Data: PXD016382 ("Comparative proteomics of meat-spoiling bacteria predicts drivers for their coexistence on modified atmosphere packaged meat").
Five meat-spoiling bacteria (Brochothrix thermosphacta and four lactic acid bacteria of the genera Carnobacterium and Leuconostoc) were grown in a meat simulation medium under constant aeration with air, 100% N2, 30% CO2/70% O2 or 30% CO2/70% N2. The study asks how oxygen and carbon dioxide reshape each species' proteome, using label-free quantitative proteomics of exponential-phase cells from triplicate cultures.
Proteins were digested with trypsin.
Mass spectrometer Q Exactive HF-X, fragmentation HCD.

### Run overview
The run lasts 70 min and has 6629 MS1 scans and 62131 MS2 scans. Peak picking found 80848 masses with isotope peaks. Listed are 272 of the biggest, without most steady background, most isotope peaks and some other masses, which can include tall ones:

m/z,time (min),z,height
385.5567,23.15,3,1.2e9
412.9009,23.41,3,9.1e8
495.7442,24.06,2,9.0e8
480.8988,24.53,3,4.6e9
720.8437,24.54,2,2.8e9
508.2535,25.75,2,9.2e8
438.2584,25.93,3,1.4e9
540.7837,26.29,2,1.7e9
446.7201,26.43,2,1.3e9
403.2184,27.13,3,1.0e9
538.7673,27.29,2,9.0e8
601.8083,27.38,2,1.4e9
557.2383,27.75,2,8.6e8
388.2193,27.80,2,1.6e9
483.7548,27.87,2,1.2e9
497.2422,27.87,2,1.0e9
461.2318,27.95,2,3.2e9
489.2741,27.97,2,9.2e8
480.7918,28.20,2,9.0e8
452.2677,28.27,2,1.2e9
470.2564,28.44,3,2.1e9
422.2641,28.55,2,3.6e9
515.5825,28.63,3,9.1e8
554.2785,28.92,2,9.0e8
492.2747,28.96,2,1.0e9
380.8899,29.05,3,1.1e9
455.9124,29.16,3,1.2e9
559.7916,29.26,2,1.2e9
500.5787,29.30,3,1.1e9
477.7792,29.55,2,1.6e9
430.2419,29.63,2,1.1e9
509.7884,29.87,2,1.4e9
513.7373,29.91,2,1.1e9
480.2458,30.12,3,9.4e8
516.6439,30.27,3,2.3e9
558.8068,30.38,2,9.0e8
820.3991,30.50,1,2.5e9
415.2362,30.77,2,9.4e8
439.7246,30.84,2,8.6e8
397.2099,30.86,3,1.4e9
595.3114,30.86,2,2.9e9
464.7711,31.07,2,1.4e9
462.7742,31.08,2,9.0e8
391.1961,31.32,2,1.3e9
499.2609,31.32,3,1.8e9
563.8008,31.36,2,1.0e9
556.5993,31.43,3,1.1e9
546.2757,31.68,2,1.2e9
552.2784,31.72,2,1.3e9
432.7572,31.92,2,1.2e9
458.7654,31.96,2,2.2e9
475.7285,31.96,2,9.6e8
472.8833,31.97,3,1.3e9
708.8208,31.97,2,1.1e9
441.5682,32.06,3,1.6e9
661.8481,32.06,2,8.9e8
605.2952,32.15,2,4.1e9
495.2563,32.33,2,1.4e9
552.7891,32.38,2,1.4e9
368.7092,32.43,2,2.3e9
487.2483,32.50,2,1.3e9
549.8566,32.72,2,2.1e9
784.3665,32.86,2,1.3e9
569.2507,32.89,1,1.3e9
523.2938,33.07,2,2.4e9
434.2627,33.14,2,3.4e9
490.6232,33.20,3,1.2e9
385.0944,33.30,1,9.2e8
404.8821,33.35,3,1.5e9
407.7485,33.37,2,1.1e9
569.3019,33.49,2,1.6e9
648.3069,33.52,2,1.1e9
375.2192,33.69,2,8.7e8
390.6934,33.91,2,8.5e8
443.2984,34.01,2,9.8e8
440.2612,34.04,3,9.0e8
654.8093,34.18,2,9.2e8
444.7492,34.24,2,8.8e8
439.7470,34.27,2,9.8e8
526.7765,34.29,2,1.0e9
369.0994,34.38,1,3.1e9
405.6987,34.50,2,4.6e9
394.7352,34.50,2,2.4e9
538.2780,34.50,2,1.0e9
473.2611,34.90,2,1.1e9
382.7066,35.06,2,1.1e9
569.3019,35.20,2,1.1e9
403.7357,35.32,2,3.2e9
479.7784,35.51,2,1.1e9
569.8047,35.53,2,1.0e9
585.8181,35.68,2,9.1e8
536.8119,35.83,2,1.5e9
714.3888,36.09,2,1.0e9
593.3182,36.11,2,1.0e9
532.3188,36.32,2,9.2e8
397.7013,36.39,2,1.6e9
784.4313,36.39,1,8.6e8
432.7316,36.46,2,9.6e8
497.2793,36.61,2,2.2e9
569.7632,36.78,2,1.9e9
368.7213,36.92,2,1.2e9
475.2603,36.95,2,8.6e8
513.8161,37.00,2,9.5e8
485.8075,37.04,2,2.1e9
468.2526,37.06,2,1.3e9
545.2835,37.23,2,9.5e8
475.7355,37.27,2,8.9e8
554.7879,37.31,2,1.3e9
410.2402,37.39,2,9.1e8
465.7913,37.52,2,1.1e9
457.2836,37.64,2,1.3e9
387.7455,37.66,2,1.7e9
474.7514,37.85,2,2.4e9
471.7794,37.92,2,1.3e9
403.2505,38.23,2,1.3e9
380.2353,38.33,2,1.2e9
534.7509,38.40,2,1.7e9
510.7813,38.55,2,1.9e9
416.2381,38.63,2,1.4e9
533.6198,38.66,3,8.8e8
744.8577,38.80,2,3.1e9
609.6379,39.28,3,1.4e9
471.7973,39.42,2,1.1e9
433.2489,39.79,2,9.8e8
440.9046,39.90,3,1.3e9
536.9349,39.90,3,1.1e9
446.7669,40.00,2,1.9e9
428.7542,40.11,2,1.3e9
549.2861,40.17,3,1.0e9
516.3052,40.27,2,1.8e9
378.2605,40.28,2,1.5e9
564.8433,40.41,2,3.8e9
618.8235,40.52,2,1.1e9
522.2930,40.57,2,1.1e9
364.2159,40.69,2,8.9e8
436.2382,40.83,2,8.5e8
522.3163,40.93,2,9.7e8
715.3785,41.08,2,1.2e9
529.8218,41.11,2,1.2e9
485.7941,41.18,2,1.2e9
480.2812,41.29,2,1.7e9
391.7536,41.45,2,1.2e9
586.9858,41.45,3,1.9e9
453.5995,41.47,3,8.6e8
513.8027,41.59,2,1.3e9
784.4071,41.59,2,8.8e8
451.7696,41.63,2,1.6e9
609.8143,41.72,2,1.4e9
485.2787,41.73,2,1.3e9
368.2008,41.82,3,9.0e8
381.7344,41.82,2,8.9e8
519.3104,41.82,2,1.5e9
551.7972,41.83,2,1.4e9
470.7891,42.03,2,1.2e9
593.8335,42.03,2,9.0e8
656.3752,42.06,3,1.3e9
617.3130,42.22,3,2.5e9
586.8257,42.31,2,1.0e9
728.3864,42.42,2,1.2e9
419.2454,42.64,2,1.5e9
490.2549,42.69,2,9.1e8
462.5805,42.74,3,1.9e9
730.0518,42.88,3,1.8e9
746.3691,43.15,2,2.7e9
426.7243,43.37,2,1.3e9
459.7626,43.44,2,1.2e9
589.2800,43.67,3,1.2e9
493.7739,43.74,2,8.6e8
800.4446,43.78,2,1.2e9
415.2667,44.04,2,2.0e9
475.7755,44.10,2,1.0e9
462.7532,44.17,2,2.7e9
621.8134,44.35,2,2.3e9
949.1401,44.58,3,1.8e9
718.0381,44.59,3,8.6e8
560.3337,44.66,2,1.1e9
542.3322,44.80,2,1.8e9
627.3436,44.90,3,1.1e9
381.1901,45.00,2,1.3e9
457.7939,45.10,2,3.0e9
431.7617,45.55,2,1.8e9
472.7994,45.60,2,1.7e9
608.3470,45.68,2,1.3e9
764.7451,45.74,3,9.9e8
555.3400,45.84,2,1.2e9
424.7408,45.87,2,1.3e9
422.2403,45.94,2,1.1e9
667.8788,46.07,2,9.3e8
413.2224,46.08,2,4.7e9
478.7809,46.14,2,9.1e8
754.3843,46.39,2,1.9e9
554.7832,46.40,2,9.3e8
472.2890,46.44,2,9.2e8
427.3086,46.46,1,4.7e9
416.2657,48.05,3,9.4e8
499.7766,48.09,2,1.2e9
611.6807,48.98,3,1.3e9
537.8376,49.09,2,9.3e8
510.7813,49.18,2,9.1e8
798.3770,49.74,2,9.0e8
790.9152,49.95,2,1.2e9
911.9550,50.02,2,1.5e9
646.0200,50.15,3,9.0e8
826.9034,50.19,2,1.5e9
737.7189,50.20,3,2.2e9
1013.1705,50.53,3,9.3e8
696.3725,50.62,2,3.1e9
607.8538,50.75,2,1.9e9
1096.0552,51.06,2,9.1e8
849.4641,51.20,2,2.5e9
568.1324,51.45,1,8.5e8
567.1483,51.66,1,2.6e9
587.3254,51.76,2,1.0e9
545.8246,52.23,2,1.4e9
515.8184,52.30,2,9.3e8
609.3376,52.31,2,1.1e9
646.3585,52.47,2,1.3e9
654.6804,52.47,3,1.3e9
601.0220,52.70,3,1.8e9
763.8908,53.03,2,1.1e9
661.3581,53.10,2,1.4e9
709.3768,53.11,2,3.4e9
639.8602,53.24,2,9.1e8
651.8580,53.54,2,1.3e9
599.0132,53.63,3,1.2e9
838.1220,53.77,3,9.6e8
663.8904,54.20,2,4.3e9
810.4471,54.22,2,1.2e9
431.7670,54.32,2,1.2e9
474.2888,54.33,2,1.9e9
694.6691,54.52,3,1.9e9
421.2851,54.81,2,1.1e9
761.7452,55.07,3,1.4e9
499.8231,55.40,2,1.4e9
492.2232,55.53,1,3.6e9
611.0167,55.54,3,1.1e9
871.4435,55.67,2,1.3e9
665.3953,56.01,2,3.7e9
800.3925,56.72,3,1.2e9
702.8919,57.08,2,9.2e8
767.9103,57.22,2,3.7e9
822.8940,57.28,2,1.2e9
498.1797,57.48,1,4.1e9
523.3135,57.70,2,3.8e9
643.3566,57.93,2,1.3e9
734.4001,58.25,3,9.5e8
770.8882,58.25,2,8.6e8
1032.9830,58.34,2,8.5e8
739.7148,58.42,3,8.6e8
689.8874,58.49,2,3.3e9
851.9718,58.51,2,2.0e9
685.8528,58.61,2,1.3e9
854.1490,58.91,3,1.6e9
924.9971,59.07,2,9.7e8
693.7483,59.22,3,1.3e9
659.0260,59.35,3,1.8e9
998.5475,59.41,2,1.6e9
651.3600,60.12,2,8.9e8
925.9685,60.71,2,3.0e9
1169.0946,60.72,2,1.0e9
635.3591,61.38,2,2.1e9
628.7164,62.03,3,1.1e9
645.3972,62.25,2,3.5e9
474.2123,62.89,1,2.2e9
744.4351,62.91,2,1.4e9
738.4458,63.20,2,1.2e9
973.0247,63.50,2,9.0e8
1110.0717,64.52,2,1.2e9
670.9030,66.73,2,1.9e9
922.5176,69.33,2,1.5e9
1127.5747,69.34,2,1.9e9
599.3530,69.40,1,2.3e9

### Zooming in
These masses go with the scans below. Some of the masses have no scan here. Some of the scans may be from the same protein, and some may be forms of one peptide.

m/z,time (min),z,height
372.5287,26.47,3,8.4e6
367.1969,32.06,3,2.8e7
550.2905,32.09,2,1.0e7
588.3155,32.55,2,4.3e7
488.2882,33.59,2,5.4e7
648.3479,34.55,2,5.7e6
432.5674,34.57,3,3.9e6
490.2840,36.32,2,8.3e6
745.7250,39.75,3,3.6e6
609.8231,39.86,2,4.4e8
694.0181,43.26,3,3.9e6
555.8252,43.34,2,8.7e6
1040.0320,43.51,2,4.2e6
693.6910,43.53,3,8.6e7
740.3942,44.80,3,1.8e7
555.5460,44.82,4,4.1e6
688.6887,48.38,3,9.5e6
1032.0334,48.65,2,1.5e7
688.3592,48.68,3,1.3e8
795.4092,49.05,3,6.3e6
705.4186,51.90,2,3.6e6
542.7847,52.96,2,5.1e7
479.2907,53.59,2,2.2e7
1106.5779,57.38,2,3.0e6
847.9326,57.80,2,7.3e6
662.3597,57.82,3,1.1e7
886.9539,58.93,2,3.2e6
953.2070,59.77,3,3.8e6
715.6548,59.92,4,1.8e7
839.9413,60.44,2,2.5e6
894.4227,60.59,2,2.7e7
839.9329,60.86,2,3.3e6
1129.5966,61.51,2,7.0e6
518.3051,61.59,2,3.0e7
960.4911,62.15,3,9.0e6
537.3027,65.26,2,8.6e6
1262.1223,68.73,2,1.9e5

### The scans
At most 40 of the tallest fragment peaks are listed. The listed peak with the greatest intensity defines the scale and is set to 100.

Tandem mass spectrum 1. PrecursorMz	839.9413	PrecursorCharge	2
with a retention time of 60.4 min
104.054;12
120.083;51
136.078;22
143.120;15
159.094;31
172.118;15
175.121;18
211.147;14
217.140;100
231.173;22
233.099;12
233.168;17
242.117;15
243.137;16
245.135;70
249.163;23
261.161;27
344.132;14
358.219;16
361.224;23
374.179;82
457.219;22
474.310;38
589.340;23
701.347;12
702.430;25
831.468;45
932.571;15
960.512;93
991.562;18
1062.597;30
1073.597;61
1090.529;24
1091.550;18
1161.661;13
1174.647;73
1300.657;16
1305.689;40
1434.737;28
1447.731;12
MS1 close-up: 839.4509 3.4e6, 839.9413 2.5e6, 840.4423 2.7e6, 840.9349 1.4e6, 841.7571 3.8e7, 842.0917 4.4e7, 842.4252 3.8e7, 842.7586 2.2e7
First choice: MLEMTIEELDLSVR (90%)
Fragment annotation: 104.054 immonium M, 175.121 y_1, 217.140 a_2, 233.099 internal MT, 243.137 internal LE, 245.135 b_2, 361.224 y_3, 374.179 b_3, 474.310 y_4, 589.340 y_5, 701.347 b_6-18, 702.430 y_6, 831.468 y_7, 960.512 y_8, 1073.597 y_9, 1090.529 b_9, 1174.647 y_10, 1305.689 y_11, 1434.737 y_12

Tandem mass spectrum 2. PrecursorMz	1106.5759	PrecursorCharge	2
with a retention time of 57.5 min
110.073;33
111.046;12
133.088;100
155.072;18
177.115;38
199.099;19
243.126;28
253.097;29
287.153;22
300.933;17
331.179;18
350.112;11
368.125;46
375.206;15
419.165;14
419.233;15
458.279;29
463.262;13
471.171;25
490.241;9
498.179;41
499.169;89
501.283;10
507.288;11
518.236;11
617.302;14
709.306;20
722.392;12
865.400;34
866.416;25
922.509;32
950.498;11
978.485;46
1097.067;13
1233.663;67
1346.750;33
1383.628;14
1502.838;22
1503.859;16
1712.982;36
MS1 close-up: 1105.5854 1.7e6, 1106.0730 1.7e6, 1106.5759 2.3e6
First choice: HDDMPIGVLPVDSIYTPVSR at M+1 (90%)
Fragment annotation: 110.073 immonium H, 253.097 b_2, 350.112 b_3-18, 368.125 b_3, 458.279 y_4, 471.171 a_4, 499.169 b_4, 709.306 b_6, 722.392 y_6, 865.400 b_8, 922.509 y_8, 978.485 b_9, 1097.067 parent-18(2+), 1233.663 y_11, 1346.750 y_12, 1502.838 y_14, 1712.982 y_16

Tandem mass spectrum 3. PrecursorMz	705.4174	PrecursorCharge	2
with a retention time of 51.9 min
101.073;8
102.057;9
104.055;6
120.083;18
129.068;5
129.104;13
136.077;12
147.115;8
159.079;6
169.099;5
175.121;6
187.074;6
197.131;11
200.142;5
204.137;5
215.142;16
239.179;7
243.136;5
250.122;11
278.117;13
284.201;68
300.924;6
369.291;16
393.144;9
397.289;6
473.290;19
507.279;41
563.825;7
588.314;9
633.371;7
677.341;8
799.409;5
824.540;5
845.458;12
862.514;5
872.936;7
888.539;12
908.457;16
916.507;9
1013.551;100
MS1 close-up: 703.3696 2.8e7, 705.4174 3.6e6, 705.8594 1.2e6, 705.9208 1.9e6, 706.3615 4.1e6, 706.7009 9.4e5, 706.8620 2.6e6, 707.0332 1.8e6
First choice: LGIIPAGTVN[Deamidated]NLAR (90%)
Fragment annotation: 101.073 internal AG-28, 129.068 internal AG, 159.079 internal GT, 169.099 internal PA, 175.121 y_1, 284.201 b_3, 369.291 a_4, 397.289 b_4, 473.290 y_4, 507.279 y_10(2+), 563.825 y_11(2+), 588.314 y_5, 845.458 y_8, 1013.551 y_10

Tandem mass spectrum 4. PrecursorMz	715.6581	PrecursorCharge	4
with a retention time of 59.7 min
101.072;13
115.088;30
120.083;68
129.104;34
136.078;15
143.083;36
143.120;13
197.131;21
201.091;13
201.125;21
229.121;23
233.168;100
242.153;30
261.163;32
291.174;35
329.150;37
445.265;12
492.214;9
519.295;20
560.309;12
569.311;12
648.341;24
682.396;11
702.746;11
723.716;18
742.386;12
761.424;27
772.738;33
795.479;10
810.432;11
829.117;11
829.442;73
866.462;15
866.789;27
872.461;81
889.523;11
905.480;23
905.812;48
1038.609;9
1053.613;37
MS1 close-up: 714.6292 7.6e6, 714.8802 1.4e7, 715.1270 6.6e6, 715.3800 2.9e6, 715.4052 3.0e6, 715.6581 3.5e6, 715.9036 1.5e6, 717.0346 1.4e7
First choice: FIAEQYPEINKPLLYSGVILHDLGK at M+2 (90%)
Fragment annotation: 101.072 immonium Q, 120.083 immonium F, 129.104 y_1-18, 136.078 immonium Y, 233.168 a_2, 261.163 b_2, 329.150 internal AEQ, 492.214 internal AEQY, 569.311 y_5, 682.396 y_6, 702.746 y_19(3+), 795.479 y_7, 1038.609 y_10, 1053.613 y_19(2+)

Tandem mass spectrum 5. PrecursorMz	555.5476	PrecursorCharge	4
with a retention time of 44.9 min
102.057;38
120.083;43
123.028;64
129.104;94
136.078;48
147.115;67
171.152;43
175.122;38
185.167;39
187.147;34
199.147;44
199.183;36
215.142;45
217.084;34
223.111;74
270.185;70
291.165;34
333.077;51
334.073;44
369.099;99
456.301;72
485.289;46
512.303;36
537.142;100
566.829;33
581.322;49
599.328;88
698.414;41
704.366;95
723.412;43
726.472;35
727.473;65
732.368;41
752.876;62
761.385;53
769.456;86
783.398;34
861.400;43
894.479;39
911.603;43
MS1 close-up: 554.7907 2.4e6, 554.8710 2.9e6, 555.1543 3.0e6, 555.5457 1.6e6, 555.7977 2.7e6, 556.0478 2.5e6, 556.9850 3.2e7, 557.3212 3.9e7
First choice: RAGINSVQELTDKSEAEMIK (60%); something unlisted (40%)
Fragment annotation: 147.115 y_1, 291.165 b_6-18(2+), 512.303 b_5, 581.322 b_6-18, 599.328 b_6, 752.876 y_13-17(2+), 761.385 y_13(2+)

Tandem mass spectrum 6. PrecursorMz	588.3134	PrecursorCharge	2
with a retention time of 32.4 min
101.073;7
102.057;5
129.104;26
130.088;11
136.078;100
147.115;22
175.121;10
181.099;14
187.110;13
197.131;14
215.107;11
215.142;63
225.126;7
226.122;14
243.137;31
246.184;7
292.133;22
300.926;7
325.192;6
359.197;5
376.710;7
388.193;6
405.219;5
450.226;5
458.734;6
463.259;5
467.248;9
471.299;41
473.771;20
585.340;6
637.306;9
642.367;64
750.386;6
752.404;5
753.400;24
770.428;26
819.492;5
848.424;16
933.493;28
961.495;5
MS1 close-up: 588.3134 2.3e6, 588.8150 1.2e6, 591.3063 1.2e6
First choice: ELYQGNPQVK (99%)
Fragment annotation: 101.073 immonium Q, 102.057 a_1, 129.104 y_1-18, 130.088 y_1-17, 136.078 immonium Y, 147.115 y_1, 215.142 a_2, 225.126 b_2-18, 226.122 internal PQ, 243.137 b_2, 246.184 y_2, 292.133 internal YQ, 325.192 internal PQV, 388.193 b_3-18, 405.219 internal LYQ, 458.734 y_8-17(2+), 467.248 y_8(2+), 471.299 y_4, 585.340 y_5, 642.367 y_6, 753.400 y_7-17, 770.428 y_7, 933.493 y_8

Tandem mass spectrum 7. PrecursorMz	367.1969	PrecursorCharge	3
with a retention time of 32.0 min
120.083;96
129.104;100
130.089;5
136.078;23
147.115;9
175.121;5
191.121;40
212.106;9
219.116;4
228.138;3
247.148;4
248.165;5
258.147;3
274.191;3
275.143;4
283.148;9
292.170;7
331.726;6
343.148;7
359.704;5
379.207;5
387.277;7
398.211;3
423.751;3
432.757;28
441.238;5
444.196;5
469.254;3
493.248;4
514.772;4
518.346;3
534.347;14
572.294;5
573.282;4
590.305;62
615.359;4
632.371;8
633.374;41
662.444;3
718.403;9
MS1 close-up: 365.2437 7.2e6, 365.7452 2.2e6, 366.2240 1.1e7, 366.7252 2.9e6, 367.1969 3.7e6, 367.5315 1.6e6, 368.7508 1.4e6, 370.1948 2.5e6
First choice: AFYKPNMTK (99%)
Fragment annotation: 120.083 immonium F, 129.104 y_1-18, 130.089 y_1-17, 136.078 immonium Y, 147.115 y_1, 191.121 a_2, 212.106 internal PN, 219.116 b_2, 248.165 y_2, 292.170 internal YK, 343.148 internal PNM, 359.704 y_6(2+), 379.207 y_3, 441.238 y_7(2+), 444.196 internal PNMT, 493.248 y_4, 514.772 y_8(2+), 572.294 y_5-18, 573.282 y_5-17, 590.305 y_5, 718.403 y_6

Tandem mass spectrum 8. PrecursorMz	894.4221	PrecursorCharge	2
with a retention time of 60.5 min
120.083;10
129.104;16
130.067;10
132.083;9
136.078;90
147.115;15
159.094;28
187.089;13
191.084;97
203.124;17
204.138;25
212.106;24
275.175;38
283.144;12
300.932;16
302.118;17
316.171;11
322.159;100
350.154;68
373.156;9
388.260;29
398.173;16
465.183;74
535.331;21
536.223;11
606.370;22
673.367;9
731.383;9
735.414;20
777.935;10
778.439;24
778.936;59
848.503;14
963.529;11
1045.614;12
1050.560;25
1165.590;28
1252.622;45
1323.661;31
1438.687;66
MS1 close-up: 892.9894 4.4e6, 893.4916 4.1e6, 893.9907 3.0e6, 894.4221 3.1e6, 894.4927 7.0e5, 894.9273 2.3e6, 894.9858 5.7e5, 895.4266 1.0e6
First choice: YWDASDSDIEAFLAGK (99%)
Fragment annotation: 120.083 immonium F, 129.104 y_1-18, 136.078 immonium Y, 147.115 y_1, 159.094 immonium W, 204.138 y_2, 275.175 y_3, 302.118 internal WD, 322.159 a_2, 350.154 b_2, 373.156 internal WDA, 388.260 y_4, 465.183 b_3, 535.331 y_5, 536.223 b_4, 606.370 y_6, 735.414 y_7, 848.503 y_8, 963.529 y_9, 1050.560 y_10, 1165.590 y_11, 1252.622 y_12, 1323.661 y_13, 1438.687 y_14

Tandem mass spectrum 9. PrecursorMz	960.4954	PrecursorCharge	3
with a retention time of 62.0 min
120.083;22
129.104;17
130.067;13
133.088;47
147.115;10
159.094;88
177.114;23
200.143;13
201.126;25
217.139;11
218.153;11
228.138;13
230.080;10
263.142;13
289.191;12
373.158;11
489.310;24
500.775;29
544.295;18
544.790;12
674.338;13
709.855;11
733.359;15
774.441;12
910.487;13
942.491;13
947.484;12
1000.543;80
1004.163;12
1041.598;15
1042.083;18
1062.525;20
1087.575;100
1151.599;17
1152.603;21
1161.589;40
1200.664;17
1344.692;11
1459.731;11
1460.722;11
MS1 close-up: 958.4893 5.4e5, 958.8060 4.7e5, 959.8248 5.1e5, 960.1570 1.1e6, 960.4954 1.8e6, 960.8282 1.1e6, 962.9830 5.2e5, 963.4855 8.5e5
First choice: DNFDKLTLDVWADGSISPEDAVSLAAK at M+2 (99%)
Fragment annotation: 120.083 immonium F, 129.104 y_1-18, 147.115 y_1, 159.094 immonium W, 200.143 y_2-18, 201.126 y_2-17, 218.153 y_2, 230.080 b_2, 289.191 y_3, 373.158 internal WAD, 489.310 y_5, 500.775 y_10(2+), 544.295 y_11(2+), 674.338 b_11(2+), 709.855 b_12(2+), 733.359 b_6, 774.441 y_8, 947.484 b_8, 1000.543 y_10, 1062.525 b_9, 1087.575 y_11, 1161.589 b_10, 1200.664 y_12, 1459.731 y_15, 1460.722 y_15 M+1

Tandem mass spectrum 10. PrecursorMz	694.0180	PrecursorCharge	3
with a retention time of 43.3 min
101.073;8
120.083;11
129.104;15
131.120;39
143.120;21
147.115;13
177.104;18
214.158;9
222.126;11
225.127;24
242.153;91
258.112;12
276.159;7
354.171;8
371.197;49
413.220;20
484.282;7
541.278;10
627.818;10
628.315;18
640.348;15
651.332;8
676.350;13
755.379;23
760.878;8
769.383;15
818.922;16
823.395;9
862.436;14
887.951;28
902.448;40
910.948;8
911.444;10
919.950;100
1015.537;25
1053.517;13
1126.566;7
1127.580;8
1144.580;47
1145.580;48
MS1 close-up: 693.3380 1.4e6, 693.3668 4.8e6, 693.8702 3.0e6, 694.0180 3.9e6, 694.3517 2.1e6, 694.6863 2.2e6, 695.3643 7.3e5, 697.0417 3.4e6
First choice: AGIN[Deamidated]SVQELTDKSEAEM[Oxidation]IK (90%)
Fragment annotation: 101.073 a_2, 129.104 y_1-18, 147.115 y_1, 214.158 a_3, 242.153 b_3, 371.197 internal QEL, 651.332 y_17(3+), 760.878 y_13-17(2+), 769.383 y_13(2+), 818.922 y_14(2+), 823.395 y_7, 862.436 y_15(2+), 887.951 y_16-64(2+), 910.948 y_16-18(2+), 911.444 y_16-17(2+), 919.950 y_16(2+)

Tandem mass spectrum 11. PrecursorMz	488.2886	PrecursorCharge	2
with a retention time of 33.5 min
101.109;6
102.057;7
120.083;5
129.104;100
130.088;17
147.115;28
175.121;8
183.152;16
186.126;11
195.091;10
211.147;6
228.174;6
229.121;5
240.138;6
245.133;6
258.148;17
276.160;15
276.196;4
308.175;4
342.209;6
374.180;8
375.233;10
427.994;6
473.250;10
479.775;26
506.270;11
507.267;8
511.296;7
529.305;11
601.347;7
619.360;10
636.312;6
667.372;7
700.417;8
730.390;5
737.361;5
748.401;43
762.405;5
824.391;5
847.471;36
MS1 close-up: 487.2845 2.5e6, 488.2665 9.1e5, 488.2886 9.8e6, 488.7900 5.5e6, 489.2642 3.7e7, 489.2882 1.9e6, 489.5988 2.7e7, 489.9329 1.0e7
First choice: KVEIMVEK (99%)
Fragment annotation: 101.109 a_1, 102.057 immonium E, 129.104 y_1-18, 130.088 y_1-17, 147.115 y_1, 211.147 b_2-17, 228.174 b_2, 229.121 internal VE, 258.148 y_2-18, 276.160 y_2, 342.209 internal VEI, 374.180 internal EIM, 375.233 y_3, 473.250 internal VEIM, 479.775 parent-17(2+), 506.270 y_4, 601.347 b_5, 619.360 y_5, 700.417 b_6, 730.390 y_6-18, 748.401 y_6, 847.471 y_7
Apparently also in the isolation window: KLEGTISTETMQK (3+), giving 507.267 y_4, 529.305 b_5, 636.312 y_5, 737.361 y_6, 824.391 y_7

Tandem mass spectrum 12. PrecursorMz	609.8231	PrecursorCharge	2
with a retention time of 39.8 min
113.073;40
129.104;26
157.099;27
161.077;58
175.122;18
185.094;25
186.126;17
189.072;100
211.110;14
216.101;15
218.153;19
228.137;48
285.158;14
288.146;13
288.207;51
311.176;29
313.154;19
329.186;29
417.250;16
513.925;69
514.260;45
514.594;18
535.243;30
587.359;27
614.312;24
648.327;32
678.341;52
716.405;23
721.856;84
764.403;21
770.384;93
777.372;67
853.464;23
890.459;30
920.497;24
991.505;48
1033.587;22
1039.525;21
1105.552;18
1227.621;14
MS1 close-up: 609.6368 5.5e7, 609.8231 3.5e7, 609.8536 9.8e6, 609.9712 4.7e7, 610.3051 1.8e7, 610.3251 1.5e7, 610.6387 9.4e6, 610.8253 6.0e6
First choice: INTIEISDDAK (99%)
Fragment annotation: 129.104 y_1-18, 211.110 b_2-17, 218.153 y_2, 228.137 b_2, 311.176 b_3-18, 329.186 b_3, 535.243 y_5, 648.327 y_6, 777.372 y_7, 890.459 y_8, 991.505 y_9, 1105.552 y_10
Apparently also in the isolation window: GMVPSGASTGEHEAVELR (3+), giving 175.122 y_1, 189.072 b_2, 288.207 y_2, 417.250 y_3, 587.359 y_5, 716.405 y_6, 853.464 y_7, 1039.525 y_9

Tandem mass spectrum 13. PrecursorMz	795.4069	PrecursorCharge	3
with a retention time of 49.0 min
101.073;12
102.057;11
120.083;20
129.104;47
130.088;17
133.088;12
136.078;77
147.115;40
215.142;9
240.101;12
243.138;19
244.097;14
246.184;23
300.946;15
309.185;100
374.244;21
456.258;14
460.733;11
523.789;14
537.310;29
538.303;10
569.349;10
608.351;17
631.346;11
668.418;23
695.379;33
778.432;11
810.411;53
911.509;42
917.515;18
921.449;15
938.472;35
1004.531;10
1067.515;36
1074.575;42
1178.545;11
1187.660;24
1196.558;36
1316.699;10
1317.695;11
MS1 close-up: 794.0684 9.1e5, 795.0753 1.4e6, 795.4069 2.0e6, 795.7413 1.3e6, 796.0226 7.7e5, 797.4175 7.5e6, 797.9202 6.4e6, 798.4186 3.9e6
First choice: KIAQQVQDYLEEQDSAYQVK at M+1 (99%)
Fragment annotation: 101.073 immonium Q, 102.057 immonium E, 129.104 y_1-18, 130.088 y_1-17, 136.078 immonium Y, 147.115 y_1, 215.142 internal LE-28, 243.138 internal LE, 244.097 internal QD, 246.184 y_2, 374.244 y_3, 456.258 b_8(2+), 460.733 y_8-18(2+), 537.310 y_4, 569.349 b_5, 608.351 y_5, 668.418 b_6, 695.379 y_6, 810.411 y_7, 911.509 b_8, 921.449 y_8-17, 938.472 y_8, 1067.515 y_9, 1074.575 b_9, 1178.545 y_10-18, 1187.660 b_10, 1196.558 y_10, 1316.699 b_11, 1317.695 b_11 M+1

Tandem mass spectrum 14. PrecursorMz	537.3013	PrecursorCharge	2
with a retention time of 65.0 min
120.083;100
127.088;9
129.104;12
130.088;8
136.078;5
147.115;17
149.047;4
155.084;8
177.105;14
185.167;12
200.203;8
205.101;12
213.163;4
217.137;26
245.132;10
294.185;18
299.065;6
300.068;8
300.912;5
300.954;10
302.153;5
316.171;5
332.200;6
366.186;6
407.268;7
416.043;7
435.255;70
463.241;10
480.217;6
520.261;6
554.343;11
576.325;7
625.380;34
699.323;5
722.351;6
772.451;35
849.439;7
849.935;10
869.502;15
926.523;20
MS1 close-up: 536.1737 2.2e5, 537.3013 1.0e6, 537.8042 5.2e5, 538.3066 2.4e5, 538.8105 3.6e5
First choice: FGPFAFIFK (99%)
Fragment annotation: 120.083 immonium F, 127.088 internal GP-28, 129.104 y_1-18, 130.088 y_1-17, 147.115 y_1, 155.084 internal GP, 177.105 a_2, 205.101 b_2, 217.137 internal PF-28, 245.132 internal PF, 294.185 y_2, 302.153 b_3, 316.171 internal PFA, 332.200 internal AFI, 366.186 internal FAF, 407.268 y_3, 435.255 y_7(2+), 463.241 internal PFAF, 520.261 b_5, 554.343 y_4, 576.325 internal PFAFI, 625.380 y_5, 772.451 y_6, 869.502 y_7, 926.523 y_8

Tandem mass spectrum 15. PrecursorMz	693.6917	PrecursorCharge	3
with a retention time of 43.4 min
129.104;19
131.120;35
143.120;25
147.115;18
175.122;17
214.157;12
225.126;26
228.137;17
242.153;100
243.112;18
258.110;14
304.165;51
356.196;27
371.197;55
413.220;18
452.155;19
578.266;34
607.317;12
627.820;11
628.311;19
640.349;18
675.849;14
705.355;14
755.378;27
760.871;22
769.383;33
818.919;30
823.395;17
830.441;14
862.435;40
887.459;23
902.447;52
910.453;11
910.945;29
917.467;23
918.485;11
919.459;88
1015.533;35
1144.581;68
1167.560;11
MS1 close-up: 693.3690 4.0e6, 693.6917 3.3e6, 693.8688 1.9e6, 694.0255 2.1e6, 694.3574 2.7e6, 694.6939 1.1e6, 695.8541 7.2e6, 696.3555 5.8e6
Compared with scan 10, this peptide measures about 0.98 Da lighter. Recurring here: scan 10's b_3, y_1, y_7, y_13(2+), y_14(2+) and y_15(2+). Moved by the same mass, divided by the ion's charge: scan 10's y_16(2+) to 919.459.
First choice: AGINSVQELTDKSEAEM[Oxidation]IK (99%)
Fragment annotation: 129.104 y_1-18, 147.115 y_1, 214.157 a_3, 228.137 internal IN, 242.153 b_3, 258.110 internal QE, 304.165 y_5(2+), 356.196 b_4, 607.317 y_5, 705.355 y_12(2+), 760.871 y_13-17(2+), 769.383 y_13(2+), 818.919 y_14(2+), 823.395 y_7, 830.441 y_15-64(2+), 862.435 y_15(2+), 887.459 y_16-64(2+), 910.453 y_16-18(2+), 910.945 y_16-17(2+), 919.459 y_16(2+), 1167.560 y_10
Apparently also in the isolation window: LQELFDVQHEK (2+), giving 371.197 b_3, 413.220 y_3, 640.349 y_5, 755.378 y_6, 902.447 y_7, 1015.533 y_8, 1144.581 y_9

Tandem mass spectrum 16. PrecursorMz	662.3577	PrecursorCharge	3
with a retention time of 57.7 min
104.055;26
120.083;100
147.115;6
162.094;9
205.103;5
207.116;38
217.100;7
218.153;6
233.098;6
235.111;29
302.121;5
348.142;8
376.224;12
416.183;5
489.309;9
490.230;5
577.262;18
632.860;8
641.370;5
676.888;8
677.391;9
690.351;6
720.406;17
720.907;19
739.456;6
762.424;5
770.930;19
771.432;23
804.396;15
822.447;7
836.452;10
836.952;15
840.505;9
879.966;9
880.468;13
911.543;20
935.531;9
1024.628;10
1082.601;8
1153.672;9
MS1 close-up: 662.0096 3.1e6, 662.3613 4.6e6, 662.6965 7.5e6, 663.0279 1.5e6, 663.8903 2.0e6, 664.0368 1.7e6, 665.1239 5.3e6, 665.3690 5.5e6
First choice: ILTEHLDIFVNLSDEAR (90%)
Fragment annotation: 120.083 immonium F, 490.230 y_4, 577.262 y_5, 690.351 y_6, 804.396 y_7, 822.447 b_7, 935.531 b_8, 1082.601 b_9

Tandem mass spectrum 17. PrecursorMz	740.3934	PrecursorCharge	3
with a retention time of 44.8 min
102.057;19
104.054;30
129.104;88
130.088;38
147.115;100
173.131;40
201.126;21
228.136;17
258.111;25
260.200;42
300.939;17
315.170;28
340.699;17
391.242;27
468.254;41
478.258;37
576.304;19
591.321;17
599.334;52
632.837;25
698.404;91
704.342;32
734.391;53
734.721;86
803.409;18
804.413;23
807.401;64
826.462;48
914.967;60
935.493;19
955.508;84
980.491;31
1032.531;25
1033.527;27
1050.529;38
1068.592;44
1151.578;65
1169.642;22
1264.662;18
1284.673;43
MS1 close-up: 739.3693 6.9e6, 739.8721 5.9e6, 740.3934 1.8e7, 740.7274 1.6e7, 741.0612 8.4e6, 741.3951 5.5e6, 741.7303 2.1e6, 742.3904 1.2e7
First choice: RAGINSVQELTDKSEAEMIK (99%)
Fragment annotation: 102.057 immonium E, 104.054 immonium M, 129.104 y_1-18, 130.088 y_1-17, 147.115 y_1, 228.136 internal IN, 258.111 internal QE, 260.200 y_2, 315.170 internal INS, 340.699 b_7-18(2+), 391.242 y_3, 468.254 y_8(2+), 478.258 b_9(2+), 591.321 y_5, 599.334 b_6, 632.837 y_11(2+), 698.404 b_7, 734.391 parent-18(3+), 734.721 parent-17(3+), 807.401 y_7, 826.462 b_8, 914.967 b_17(2+), 935.493 y_8, 955.508 b_9, 980.491 b_18(2+), 1050.529 y_9, 1068.592 b_10, 1151.578 y_10, 1169.642 b_11, 1264.662 y_11, 1284.673 b_12

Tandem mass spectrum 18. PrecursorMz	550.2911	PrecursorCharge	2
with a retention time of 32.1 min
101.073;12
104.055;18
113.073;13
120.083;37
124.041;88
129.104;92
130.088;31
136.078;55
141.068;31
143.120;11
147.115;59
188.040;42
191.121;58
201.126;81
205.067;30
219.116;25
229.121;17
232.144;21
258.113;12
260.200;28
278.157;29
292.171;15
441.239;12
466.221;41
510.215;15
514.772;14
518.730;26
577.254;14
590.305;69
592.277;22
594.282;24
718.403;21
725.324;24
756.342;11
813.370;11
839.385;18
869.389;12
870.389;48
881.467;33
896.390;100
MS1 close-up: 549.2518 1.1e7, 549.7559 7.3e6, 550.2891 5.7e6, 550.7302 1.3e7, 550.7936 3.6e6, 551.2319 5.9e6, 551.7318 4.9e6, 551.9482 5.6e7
The same neutral mass as scan 7, at another charge and at about the same time. Shared peaks include that scan's b_2, y_1, y_5, y_6, y_7(2+) and y_8(2+).
First choice: AFYKPNMTK (98%)
Fragment annotation: 104.055 immonium M, 120.083 immonium F, 129.104 y_1-18, 130.088 y_1-17, 136.078 immonium Y, 147.115 y_1, 191.121 a_2, 219.116 b_2, 441.239 y_7(2+), 514.772 y_8(2+), 590.305 y_5, 718.403 y_6, 881.467 y_7
Apparently also in the isolation window: GM[Oxidation]GNMQGMMK (2+), giving 205.067 b_2, 278.157 y_2, 466.221 y_4, 594.282 y_5, 725.324 y_6, 896.390 y_8

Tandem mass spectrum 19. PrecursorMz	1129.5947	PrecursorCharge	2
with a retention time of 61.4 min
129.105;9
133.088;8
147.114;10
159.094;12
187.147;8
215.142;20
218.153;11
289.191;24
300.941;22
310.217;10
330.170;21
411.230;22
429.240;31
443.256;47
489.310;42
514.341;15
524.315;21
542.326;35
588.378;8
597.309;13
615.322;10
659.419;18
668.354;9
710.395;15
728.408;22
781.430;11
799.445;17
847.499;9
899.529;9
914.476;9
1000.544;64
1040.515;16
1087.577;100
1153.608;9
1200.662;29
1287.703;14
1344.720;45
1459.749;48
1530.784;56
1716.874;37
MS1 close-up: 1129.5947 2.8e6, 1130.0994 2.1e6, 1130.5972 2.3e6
First choice: LTLDVWADGSISPEDAVSLAAK (99%)
Fragment annotation: 129.105 y_1-18, 147.114 y_1, 159.094 immonium W, 187.147 a_2, 215.142 b_2, 218.153 y_2, 289.191 y_3, 310.217 b_3-18, 330.170 internal TLD, 429.240 internal TLDV, 443.256 b_4, 489.310 y_5, 524.315 b_5-18, 542.326 b_5, 588.378 y_6, 659.419 y_7, 710.395 b_6-18, 728.408 b_6, 781.430 b_7-18, 799.445 b_7, 914.476 b_8, 1000.544 y_10, 1040.515 b_10-18, 1087.577 y_11, 1153.608 b_11-18, 1200.662 y_12, 1287.703 y_13, 1344.720 y_14, 1459.749 y_15, 1530.784 y_16, 1716.874 y_17

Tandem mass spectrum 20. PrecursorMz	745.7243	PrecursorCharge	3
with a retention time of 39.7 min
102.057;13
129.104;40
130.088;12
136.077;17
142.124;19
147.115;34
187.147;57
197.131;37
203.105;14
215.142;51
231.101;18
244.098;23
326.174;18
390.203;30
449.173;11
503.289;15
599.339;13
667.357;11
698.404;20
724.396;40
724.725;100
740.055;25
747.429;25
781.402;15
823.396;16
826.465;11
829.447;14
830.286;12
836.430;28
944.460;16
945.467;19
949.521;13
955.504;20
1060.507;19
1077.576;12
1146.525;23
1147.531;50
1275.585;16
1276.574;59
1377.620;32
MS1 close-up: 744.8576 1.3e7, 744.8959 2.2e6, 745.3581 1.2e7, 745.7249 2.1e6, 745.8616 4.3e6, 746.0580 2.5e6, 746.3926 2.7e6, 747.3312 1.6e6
Against scan 17, this peptide measures about 15.99 Da heavier. Recurring here: that scan's b_6, b_7, b_8, b_9 and y_1. Moved by the same mass: that scan's y_7 to 823.396.
First choice: RAGINSVQELTDKSEAEM[Oxidation]IK (90%)
Fragment annotation: 102.057 immonium E, 129.104 y_1-18, 130.088 y_1-17, 147.115 y_1, 599.339 b_6, 698.404 b_7, 724.396 parent-64(3+), 724.725 parent-64(3+) M+1, 740.055 parent-17(3+), 823.396 y_7, 826.465 b_8, 955.504 b_9

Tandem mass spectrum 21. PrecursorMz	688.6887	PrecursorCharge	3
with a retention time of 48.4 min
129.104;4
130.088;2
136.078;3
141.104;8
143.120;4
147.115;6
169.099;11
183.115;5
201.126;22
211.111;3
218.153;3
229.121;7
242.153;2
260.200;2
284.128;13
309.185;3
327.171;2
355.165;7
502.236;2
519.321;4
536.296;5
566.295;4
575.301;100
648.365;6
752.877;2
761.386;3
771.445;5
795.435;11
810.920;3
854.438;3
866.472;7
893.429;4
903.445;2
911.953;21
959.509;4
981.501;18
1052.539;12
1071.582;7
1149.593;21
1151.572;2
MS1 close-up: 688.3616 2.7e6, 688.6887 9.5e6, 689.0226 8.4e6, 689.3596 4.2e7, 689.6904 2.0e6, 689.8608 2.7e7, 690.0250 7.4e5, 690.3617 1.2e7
Relative to scan 10, this peptide measures about 15.99 Da lighter. Recurring here: that scan's b_3 and y_1. Shifted by that mass, divided by the ion's charge: scan 10's y_13(2+) to 761.386, y_14(2+) to 810.920, y_15(2+) to 854.438, y_16(2+) to 911.953.
First choice: AGIN[Deamidated]SVQELTDKSEAEMIK (90%)
Fragment annotation: 129.104 y_1-18, 130.088 y_1-17, 147.115 y_1, 242.153 b_3, 260.200 y_2, 752.877 y_13-17(2+), 761.386 y_13(2+), 810.920 y_14(2+), 854.438 y_15(2+), 903.445 y_16-17(2+), 911.953 y_16(2+), 1151.572 y_10

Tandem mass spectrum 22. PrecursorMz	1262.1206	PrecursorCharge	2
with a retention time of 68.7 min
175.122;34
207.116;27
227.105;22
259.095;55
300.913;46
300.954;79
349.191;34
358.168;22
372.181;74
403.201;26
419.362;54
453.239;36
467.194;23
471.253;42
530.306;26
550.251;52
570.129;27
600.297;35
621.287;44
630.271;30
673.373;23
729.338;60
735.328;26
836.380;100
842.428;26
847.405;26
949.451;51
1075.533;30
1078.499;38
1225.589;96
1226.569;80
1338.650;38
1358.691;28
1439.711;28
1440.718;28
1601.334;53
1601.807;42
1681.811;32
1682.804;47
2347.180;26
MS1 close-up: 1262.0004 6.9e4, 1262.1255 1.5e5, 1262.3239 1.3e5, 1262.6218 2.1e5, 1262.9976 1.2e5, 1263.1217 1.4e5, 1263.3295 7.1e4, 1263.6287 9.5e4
First choice: EEIVEEINQTIFEITNANM[Oxidation]NR (99%)
Fragment annotation: 175.122 y_1, 259.095 b_2, 358.168 internal VEE, 372.181 b_3, 453.239 b_4-18, 471.253 b_4, 550.251 y_4, 600.297 b_5, 621.287 y_5, 729.338 b_6, 735.328 y_6, 836.380 y_7, 842.428 b_7, 949.451 y_8, 1078.499 y_9, 1225.589 y_10, 1338.650 y_11, 1439.711 y_12, 1440.718 y_12 M+1, 1681.811 y_14, 1682.804 y_14 M+1

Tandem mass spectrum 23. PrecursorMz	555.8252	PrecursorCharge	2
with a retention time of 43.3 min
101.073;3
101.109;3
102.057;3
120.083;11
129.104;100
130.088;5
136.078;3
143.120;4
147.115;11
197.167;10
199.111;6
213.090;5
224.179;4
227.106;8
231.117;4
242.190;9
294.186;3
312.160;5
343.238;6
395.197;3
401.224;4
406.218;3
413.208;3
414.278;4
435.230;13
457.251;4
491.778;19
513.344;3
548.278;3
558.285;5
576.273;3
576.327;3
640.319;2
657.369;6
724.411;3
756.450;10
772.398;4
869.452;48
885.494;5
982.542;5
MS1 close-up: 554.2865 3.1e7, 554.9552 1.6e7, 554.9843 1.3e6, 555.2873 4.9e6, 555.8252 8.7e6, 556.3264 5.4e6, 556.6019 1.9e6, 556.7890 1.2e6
First choice: KIPDVTYFK (90%)
Fragment annotation: 101.109 a_1, 120.083 immonium F, 129.104 y_1-18, 130.088 y_1-17, 136.078 immonium Y, 147.115 y_1, 224.179 b_2-18, 242.190 b_2, 294.186 y_2, 312.160 internal PDV, 413.208 internal PDVT, 435.230 y_7(2+), 457.251 y_3, 491.778 y_8(2+), 576.273 internal PDVTY, 657.369 y_5, 772.398 y_6, 869.452 y_7, 982.542 y_8
Apparently also in the isolation window: GAPEGWVAPVK (2+), giving 343.238 y_3, 414.278 y_4, 513.344 y_5, 756.450 y_7, 885.494 y_8

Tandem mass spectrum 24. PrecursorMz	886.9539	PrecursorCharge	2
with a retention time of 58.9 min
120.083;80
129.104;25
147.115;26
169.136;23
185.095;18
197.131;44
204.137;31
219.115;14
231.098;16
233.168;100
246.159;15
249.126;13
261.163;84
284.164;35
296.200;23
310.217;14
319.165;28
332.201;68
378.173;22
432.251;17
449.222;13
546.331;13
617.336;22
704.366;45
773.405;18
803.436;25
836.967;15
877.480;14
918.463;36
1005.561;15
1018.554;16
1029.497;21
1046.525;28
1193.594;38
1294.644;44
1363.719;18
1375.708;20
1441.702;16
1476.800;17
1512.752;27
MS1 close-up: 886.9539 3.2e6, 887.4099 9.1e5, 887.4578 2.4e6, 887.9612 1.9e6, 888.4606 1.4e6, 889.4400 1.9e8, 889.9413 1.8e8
First choice: FIAFTFQDVSGQIDGK (90%)
Fragment annotation: 120.083 immonium F, 129.104 y_1-18, 147.115 y_1, 204.137 y_2, 219.115 internal AF, 233.168 a_2, 249.126 internal FT, 261.163 b_2, 319.165 y_3, 332.201 b_3, 432.251 y_4, 617.336 y_6, 704.366 y_7, 803.436 y_8, 918.463 y_9, 1029.497 y_10-17, 1046.525 y_10, 1193.594 y_11, 1294.644 y_12, 1441.702 y_13, 1512.752 y_14

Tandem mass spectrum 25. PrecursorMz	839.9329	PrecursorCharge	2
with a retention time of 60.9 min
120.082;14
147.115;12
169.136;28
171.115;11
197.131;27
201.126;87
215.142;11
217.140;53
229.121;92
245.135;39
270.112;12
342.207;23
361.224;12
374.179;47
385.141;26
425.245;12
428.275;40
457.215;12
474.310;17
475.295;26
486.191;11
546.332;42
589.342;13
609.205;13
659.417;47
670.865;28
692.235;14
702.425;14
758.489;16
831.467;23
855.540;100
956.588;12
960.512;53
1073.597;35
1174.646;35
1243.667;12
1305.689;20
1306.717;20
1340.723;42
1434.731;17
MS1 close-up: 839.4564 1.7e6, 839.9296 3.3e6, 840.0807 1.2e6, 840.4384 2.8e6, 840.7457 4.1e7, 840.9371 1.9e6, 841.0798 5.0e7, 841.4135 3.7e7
The same precursor as scan 1 and at about the same time. The peaks in common include that scan's y_5, y_6, y_7, y_8, y_9, y_10, y_11 and y_12.
First choice: MLEMTIEELDLSVR (99%)
Fragment annotation: 217.140 a_2, 245.135 b_2, 342.207 internal LDL, 361.224 y_3, 374.179 b_3, 474.310 y_4, 589.342 y_5, 702.425 y_6, 831.467 y_7, 960.512 y_8, 1073.597 y_9, 1174.646 y_10, 1305.689 y_11, 1434.731 y_12

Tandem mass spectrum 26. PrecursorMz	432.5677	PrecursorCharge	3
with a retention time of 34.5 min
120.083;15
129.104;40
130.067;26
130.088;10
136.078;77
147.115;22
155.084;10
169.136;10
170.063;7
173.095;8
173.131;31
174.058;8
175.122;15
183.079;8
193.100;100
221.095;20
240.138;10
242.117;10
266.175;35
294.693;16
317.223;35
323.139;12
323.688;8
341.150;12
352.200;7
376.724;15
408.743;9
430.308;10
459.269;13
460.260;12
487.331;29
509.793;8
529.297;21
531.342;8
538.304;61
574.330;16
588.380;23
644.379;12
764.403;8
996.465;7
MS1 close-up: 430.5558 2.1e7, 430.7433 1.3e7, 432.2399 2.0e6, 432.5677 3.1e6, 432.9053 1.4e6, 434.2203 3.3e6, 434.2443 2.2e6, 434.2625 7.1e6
First choice: GYGTTLGN[Deamidated]SLRR (99%)
Fragment annotation: 136.078 immonium Y, 175.122 y_1, 193.100 a_2, 221.095 b_2, 266.175 y_4(2+), 323.688 y_5(2+), 352.200 y_6(2+), 408.743 y_7(2+), 459.269 y_8(2+), 509.793 y_9(2+), 529.297 y_10-18(2+), 531.342 y_4, 538.304 y_10(2+)

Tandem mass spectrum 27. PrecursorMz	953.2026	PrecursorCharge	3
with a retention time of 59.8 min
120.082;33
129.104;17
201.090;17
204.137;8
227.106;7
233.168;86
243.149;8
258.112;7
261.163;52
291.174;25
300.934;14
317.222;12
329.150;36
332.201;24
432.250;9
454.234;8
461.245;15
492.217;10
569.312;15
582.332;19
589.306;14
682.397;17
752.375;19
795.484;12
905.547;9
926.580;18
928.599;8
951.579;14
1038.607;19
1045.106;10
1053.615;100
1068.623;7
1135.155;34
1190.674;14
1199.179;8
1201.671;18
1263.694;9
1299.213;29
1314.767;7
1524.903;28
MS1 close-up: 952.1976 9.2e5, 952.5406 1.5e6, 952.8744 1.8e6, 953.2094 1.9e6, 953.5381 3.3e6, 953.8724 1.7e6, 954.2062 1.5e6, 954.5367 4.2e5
First choice: FIAEQYPEINKPLLYSGVILHDLGK (99%)
Fragment annotation: 120.082 immonium F, 129.104 y_1-18, 201.090 internal AE, 204.137 y_2, 227.106 internal PE, 233.168 a_2, 243.149 b_2-18, 258.112 internal EQ, 261.163 b_2, 317.222 y_3, 329.150 internal AEQ, 332.201 b_3, 432.250 y_4, 454.234 internal PEIN, 461.245 b_4, 492.217 internal AEQY, 569.312 y_5, 582.332 internal PEINK, 589.306 b_5, 682.397 y_6, 752.375 b_6, 795.484 y_7, 951.579 y_9, 1038.607 y_10, 1045.106 y_19-17(2+), 1053.615 y_19(2+), 1135.155 y_20(2+), 1190.674 y_21-17(2+), 1199.179 y_21(2+), 1201.671 y_11, 1263.694 y_22(2+), 1299.213 y_23(2+), 1314.767 y_12, 1524.903 y_14

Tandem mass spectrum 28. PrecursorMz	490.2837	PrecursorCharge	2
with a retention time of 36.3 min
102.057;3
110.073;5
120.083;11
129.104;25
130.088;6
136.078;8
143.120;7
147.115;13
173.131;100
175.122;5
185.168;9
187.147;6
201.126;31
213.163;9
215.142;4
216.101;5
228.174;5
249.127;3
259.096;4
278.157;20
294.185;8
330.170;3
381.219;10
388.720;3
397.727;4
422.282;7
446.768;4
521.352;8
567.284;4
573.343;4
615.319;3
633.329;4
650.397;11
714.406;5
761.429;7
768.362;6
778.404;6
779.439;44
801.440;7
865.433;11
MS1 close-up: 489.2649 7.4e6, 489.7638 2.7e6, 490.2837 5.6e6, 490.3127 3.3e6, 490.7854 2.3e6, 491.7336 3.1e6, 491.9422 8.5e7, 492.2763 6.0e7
First choice: SLEEVKFK (99%)
Fragment annotation: 102.057 immonium E, 120.083 immonium F, 129.104 y_1-18, 130.088 y_1-17, 147.115 y_1, 173.131 a_2, 201.126 b_2, 228.174 internal VK, 259.096 internal EE, 294.185 y_2, 330.170 b_3, 381.219 y_6-18(2+), 422.282 y_3, 446.768 y_7(2+), 521.352 y_4, 650.397 y_5, 761.429 y_6-18, 779.439 y_6

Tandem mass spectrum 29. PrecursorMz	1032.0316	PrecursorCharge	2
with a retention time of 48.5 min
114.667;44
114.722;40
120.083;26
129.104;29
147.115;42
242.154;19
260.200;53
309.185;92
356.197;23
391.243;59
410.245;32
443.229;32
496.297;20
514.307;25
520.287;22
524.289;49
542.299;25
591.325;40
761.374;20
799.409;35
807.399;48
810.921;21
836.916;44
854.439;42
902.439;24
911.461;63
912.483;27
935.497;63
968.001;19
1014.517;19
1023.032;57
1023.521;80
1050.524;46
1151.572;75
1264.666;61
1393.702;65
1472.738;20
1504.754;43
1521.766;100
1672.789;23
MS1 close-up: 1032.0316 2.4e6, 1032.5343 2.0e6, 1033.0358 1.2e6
Relative to scan 21, this peptide measures about 1.00 Da lighter. Shared peaks include that scan's b_3, y_1, y_2, y_10, y_14(2+) and y_15(2+). Shifted by that mass, divided by the ion's charge: scan 21's y_16(2+) to 911.461.
First choice: AGINSVQELTDKSEAEMIK (99%)
Fragment annotation: 129.104 y_1-18, 147.115 y_1, 242.154 b_3, 260.200 y_2, 356.197 b_4, 391.243 y_3, 443.229 b_5, 514.307 a_6, 520.287 y_4, 524.289 b_6-18, 542.299 b_6, 591.325 y_5, 799.409 b_8, 807.399 y_7, 810.921 y_14(2+), 836.916 b_16(2+), 854.439 y_15(2+), 902.439 b_17(2+), 911.461 y_16(2+), 912.483 b_9, 935.497 y_8, 968.001 y_17(2+), 1023.032 parent-18(2+), 1023.521 parent-17(2+), 1050.524 y_9, 1151.572 y_10, 1264.666 y_11, 1393.702 y_12, 1472.738 b_14, 1504.754 y_13-17, 1521.766 y_13

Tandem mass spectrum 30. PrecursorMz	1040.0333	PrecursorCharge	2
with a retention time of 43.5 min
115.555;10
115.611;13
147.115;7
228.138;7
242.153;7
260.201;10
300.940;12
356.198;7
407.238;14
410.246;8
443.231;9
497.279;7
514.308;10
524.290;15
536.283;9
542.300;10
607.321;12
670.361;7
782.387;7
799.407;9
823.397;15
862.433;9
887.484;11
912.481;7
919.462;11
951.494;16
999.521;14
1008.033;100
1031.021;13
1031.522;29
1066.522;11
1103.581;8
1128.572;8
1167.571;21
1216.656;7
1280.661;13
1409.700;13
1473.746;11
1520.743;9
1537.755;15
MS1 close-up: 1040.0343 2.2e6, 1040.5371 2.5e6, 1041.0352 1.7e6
The same neutral mass as scan 15, in a different charge state and at about the same time. The peaks in common include that scan's b_3, b_4, y_1, y_5, y_7, y_10, y_15(2+) and y_16(2+).
First choice: AGINSVQELTDKSEAEM[Oxidation]IK (99%)
Fragment annotation: 147.115 y_1, 228.138 internal IN, 242.153 b_3, 260.201 y_2, 356.198 b_4, 407.238 y_3, 443.231 b_5, 514.308 a_6, 524.290 b_6-18, 536.283 y_4, 542.300 b_6, 607.321 y_5, 670.361 b_7, 799.407 b_8, 823.397 y_7, 862.433 y_15(2+), 919.462 y_16(2+), 951.494 y_8, 1008.033 parent-64(2+), 1031.021 parent-18(2+), 1031.522 parent-17(2+), 1066.522 y_9, 1103.581 y_10-64, 1128.572 b_11, 1167.571 y_10, 1216.656 y_11-64, 1280.661 y_11, 1409.700 y_12, 1520.743 y_13-17, 1537.755 y_13

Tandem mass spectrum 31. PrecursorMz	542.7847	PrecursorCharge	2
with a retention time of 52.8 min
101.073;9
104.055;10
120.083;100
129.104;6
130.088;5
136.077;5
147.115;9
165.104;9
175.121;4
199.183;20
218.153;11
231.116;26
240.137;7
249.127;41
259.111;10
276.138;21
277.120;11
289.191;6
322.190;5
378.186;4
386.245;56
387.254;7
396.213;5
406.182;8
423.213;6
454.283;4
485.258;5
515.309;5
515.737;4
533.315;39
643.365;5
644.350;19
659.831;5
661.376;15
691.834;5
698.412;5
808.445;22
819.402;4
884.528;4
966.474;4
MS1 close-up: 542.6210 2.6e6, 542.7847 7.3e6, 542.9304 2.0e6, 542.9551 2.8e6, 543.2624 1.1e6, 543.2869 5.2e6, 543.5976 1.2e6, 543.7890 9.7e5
First choice: EFFQFPAAK (99%)
Fragment annotation: 101.073 immonium Q, 120.083 immonium F, 129.104 y_1-18, 130.088 y_1-17, 147.115 y_1, 218.153 y_2, 240.137 internal PAA, 249.127 a_2, 259.111 b_2-18, 276.138 internal FQ, 277.120 b_2, 289.191 y_3, 386.245 y_4, 396.213 y_7-17(2+), 406.182 b_3-18, 533.315 y_5, 644.350 y_6-17, 661.376 y_6, 808.445 y_7

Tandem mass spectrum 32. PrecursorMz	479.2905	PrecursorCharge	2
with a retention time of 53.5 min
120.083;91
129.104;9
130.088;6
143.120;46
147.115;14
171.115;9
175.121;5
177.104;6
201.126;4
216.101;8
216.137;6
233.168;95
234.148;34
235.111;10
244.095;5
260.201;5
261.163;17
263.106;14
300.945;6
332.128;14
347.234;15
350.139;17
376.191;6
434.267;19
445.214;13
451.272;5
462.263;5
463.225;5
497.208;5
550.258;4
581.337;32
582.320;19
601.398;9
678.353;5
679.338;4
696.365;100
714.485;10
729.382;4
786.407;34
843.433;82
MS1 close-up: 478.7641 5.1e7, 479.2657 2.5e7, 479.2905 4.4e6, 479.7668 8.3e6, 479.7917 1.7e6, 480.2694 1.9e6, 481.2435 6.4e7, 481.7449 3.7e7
First choice: NEDIILLK (40%); something unlisted (60%)
Fragment annotation: 129.104 y_1-18, 130.088 y_1-17, 147.115 y_1, 216.101 a_2, 244.095 b_2, 260.201 y_2, 714.485 y_6

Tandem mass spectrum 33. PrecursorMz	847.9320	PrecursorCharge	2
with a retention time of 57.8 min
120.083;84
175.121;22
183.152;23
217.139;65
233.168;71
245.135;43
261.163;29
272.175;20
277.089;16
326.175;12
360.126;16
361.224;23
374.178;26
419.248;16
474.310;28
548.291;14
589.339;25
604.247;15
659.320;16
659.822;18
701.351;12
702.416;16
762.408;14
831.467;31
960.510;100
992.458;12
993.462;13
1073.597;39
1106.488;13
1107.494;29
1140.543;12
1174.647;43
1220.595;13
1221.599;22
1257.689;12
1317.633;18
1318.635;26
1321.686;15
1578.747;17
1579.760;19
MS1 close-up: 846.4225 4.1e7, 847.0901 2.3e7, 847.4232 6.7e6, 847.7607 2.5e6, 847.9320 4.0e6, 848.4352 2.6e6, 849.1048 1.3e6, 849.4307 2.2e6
Relative to scan 1, the neutral mass is about 15.98 Da heavier. The peaks in common include scan 1's y_1, y_3, y_4, y_5, y_7, y_8, y_9 and y_10. Shifted by that mass: that scan's y_11 to 1321.686.
First choice: MLEM[Oxidation]TIEELDLSVR (99%)
Fragment annotation: 175.121 y_1, 217.139 a_2, 245.135 b_2, 277.089 internal EM[Oxidation], 361.224 y_3, 374.178 b_3, 474.310 y_4, 589.339 y_5, 831.467 y_7, 960.510 y_8, 1073.597 y_9, 1174.647 y_10, 1257.689 y_11-64, 1321.686 y_11

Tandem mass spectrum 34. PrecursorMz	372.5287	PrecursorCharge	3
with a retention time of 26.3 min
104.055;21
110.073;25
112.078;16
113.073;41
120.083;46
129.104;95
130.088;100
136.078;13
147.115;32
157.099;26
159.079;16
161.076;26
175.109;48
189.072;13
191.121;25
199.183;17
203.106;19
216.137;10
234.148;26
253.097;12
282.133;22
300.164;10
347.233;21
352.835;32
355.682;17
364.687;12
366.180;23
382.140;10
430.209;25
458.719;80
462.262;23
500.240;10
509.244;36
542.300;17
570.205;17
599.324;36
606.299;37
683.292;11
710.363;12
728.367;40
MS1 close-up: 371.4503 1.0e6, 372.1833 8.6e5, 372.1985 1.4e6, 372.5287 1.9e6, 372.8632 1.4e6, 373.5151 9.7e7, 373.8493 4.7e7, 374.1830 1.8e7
Compared with scan 7, this peptide measures about 16.00 Da heavier. Recurring here: that scan's y_1. Shifted by that mass: scan 7's y_4 to 509.244, y_5 to 606.299.
First choice: AFYKPNM[Oxidation]TK (90%)
Fragment annotation: 104.055 immonium M, 120.083 immonium F, 130.088 y_1-17, 136.078 immonium Y, 147.115 y_1, 191.121 a_2, 509.244 y_4, 606.299 y_5

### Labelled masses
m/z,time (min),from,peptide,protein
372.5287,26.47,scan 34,AFYKPNM[Oxidation]TK,HD domain-containing protein (A0AAW9JWT6)
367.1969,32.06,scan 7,AFYKPNMTK,HD domain-containing protein (A0AAW9JWT6)
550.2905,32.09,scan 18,AFYKPNMTK,HD domain-containing protein (A0AAW9JWT6)
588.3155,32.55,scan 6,ELYQGNPQVK,HD domain-containing protein (A0AAW9JWT6)
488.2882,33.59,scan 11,KVEIMVEK,rpoA
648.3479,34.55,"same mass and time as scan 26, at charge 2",GYGTTLGN[Deamidated]SLRR,rpoA
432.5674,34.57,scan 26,GYGTTLGN[Deamidated]SLRR,rpoA
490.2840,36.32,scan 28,SLEEVKFK,rpoA
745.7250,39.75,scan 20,RAGINSVQELTDKSEAEM[Oxidation]IK,rpoA
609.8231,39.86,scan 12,INTIEISDDAK,rpoA
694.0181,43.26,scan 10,AGIN[Deamidated]SVQELTDKSEAEM[Oxidation]IK,rpoA
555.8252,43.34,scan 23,KIPDVTYFK,Diacylglycerol kinase family lipid kinase (A0AAW9K314)
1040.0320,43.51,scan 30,AGINSVQELTDKSEAEM[Oxidation]IK,rpoA
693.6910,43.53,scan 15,AGINSVQELTDKSEAEM[Oxidation]IK,rpoA
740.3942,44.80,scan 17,RAGINSVQELTDKSEAEMIK,rpoA
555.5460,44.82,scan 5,RAGINSVQELTDKSEAEMIK (uncertain),"rpoA, if the peptide is right"
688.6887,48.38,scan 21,AGIN[Deamidated]SVQELTDKSEAEMIK,rpoA
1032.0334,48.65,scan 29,AGINSVQELTDKSEAEMIK,rpoA
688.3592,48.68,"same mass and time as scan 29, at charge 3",AGINSVQELTDKSEAEMIK,rpoA
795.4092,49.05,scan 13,KIAQQVQDYLEEQDSAYQVK at M+1,Diacylglycerol kinase family lipid kinase (A0AAW9K314)
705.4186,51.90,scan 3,LGIIPAGTVN[Deamidated]NLAR,Diacylglycerol kinase family lipid kinase (A0AAW9K314)
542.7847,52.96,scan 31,EFFQFPAAK,HD domain-containing protein (A0AAW9JWT6)
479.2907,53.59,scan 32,NEDIILLK (only a guess),"a variant or close relative of HD domain-containing protein (A0AAW9JWT6), if the peptide is right"
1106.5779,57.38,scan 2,HDDMPIGVLPVDSIYTPVSR at M+1,rpoA
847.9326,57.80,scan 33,MLEM[Oxidation]TIEELDLSVR,rpoA
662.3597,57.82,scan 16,ILTEHLDIFVNLSDEAR,rpoA
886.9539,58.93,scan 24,FIAFTFQDVSGQIDGK,HD domain-containing protein (A0AAW9JWT6)
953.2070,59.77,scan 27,FIAEQYPEINKPLLYSGVILHDLGK,HD domain-containing protein (A0AAW9JWT6)
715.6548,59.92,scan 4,FIAEQYPEINKPLLYSGVILHDLGK at M+2,HD domain-containing protein (A0AAW9JWT6)
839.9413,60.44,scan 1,MLEMTIEELDLSVR,rpoA
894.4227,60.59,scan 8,YWDASDSDIEAFLAGK,HD domain-containing protein (A0AAW9JWT6)
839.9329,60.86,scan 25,MLEMTIEELDLSVR,rpoA
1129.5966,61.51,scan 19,LTLDVWADGSISPEDAVSLAAK,rpoA
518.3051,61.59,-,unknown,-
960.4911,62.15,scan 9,DNFDKLTLDVWADGSISPEDAVSLAAK at M+2,rpoA
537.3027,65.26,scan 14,FGPFAFIFK,Diacylglycerol kinase family lipid kinase (A0AAW9K314)
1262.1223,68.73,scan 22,EEIVEEINQTIFEITNANM[Oxidation]NR,HD domain-containing protein (A0AAW9JWT6)

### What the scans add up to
- Scans 1, 2, 9, 10, 11, 12, 15, 16, 17, 19, 20, 21, 25, 26, 28, 29, 30 and 33: 11 peptides of DNA-directed RNA polymerase subunit alpha (rpoA, A0AAW9K5G6). These scans cover residues 9-19, 31-42, 156-175, 189-240, 248-261, 268-287 and 295-302 of its 314 residues. Scan 5 may belong here too.
- Scans 3, 13, 14 and 23: 4 peptides of Diacylglycerol kinase family lipid kinase (RAK27_05590, A0AAW9K314). These scans cover residues 20-39, 89-102, 159-167 and 248-256 of its 297 residues.
- Scans 4, 6, 7, 8, 18, 22, 24, 27, 31 and 34: 7 peptides of HD domain-containing protein (RAK27_15590, A0AAW9JWT6). These scans cover residues 34-65, 74-83, 110-130, 142-150, 173-197 and 308-316 of its 327 residues. Scan 32 may belong here too.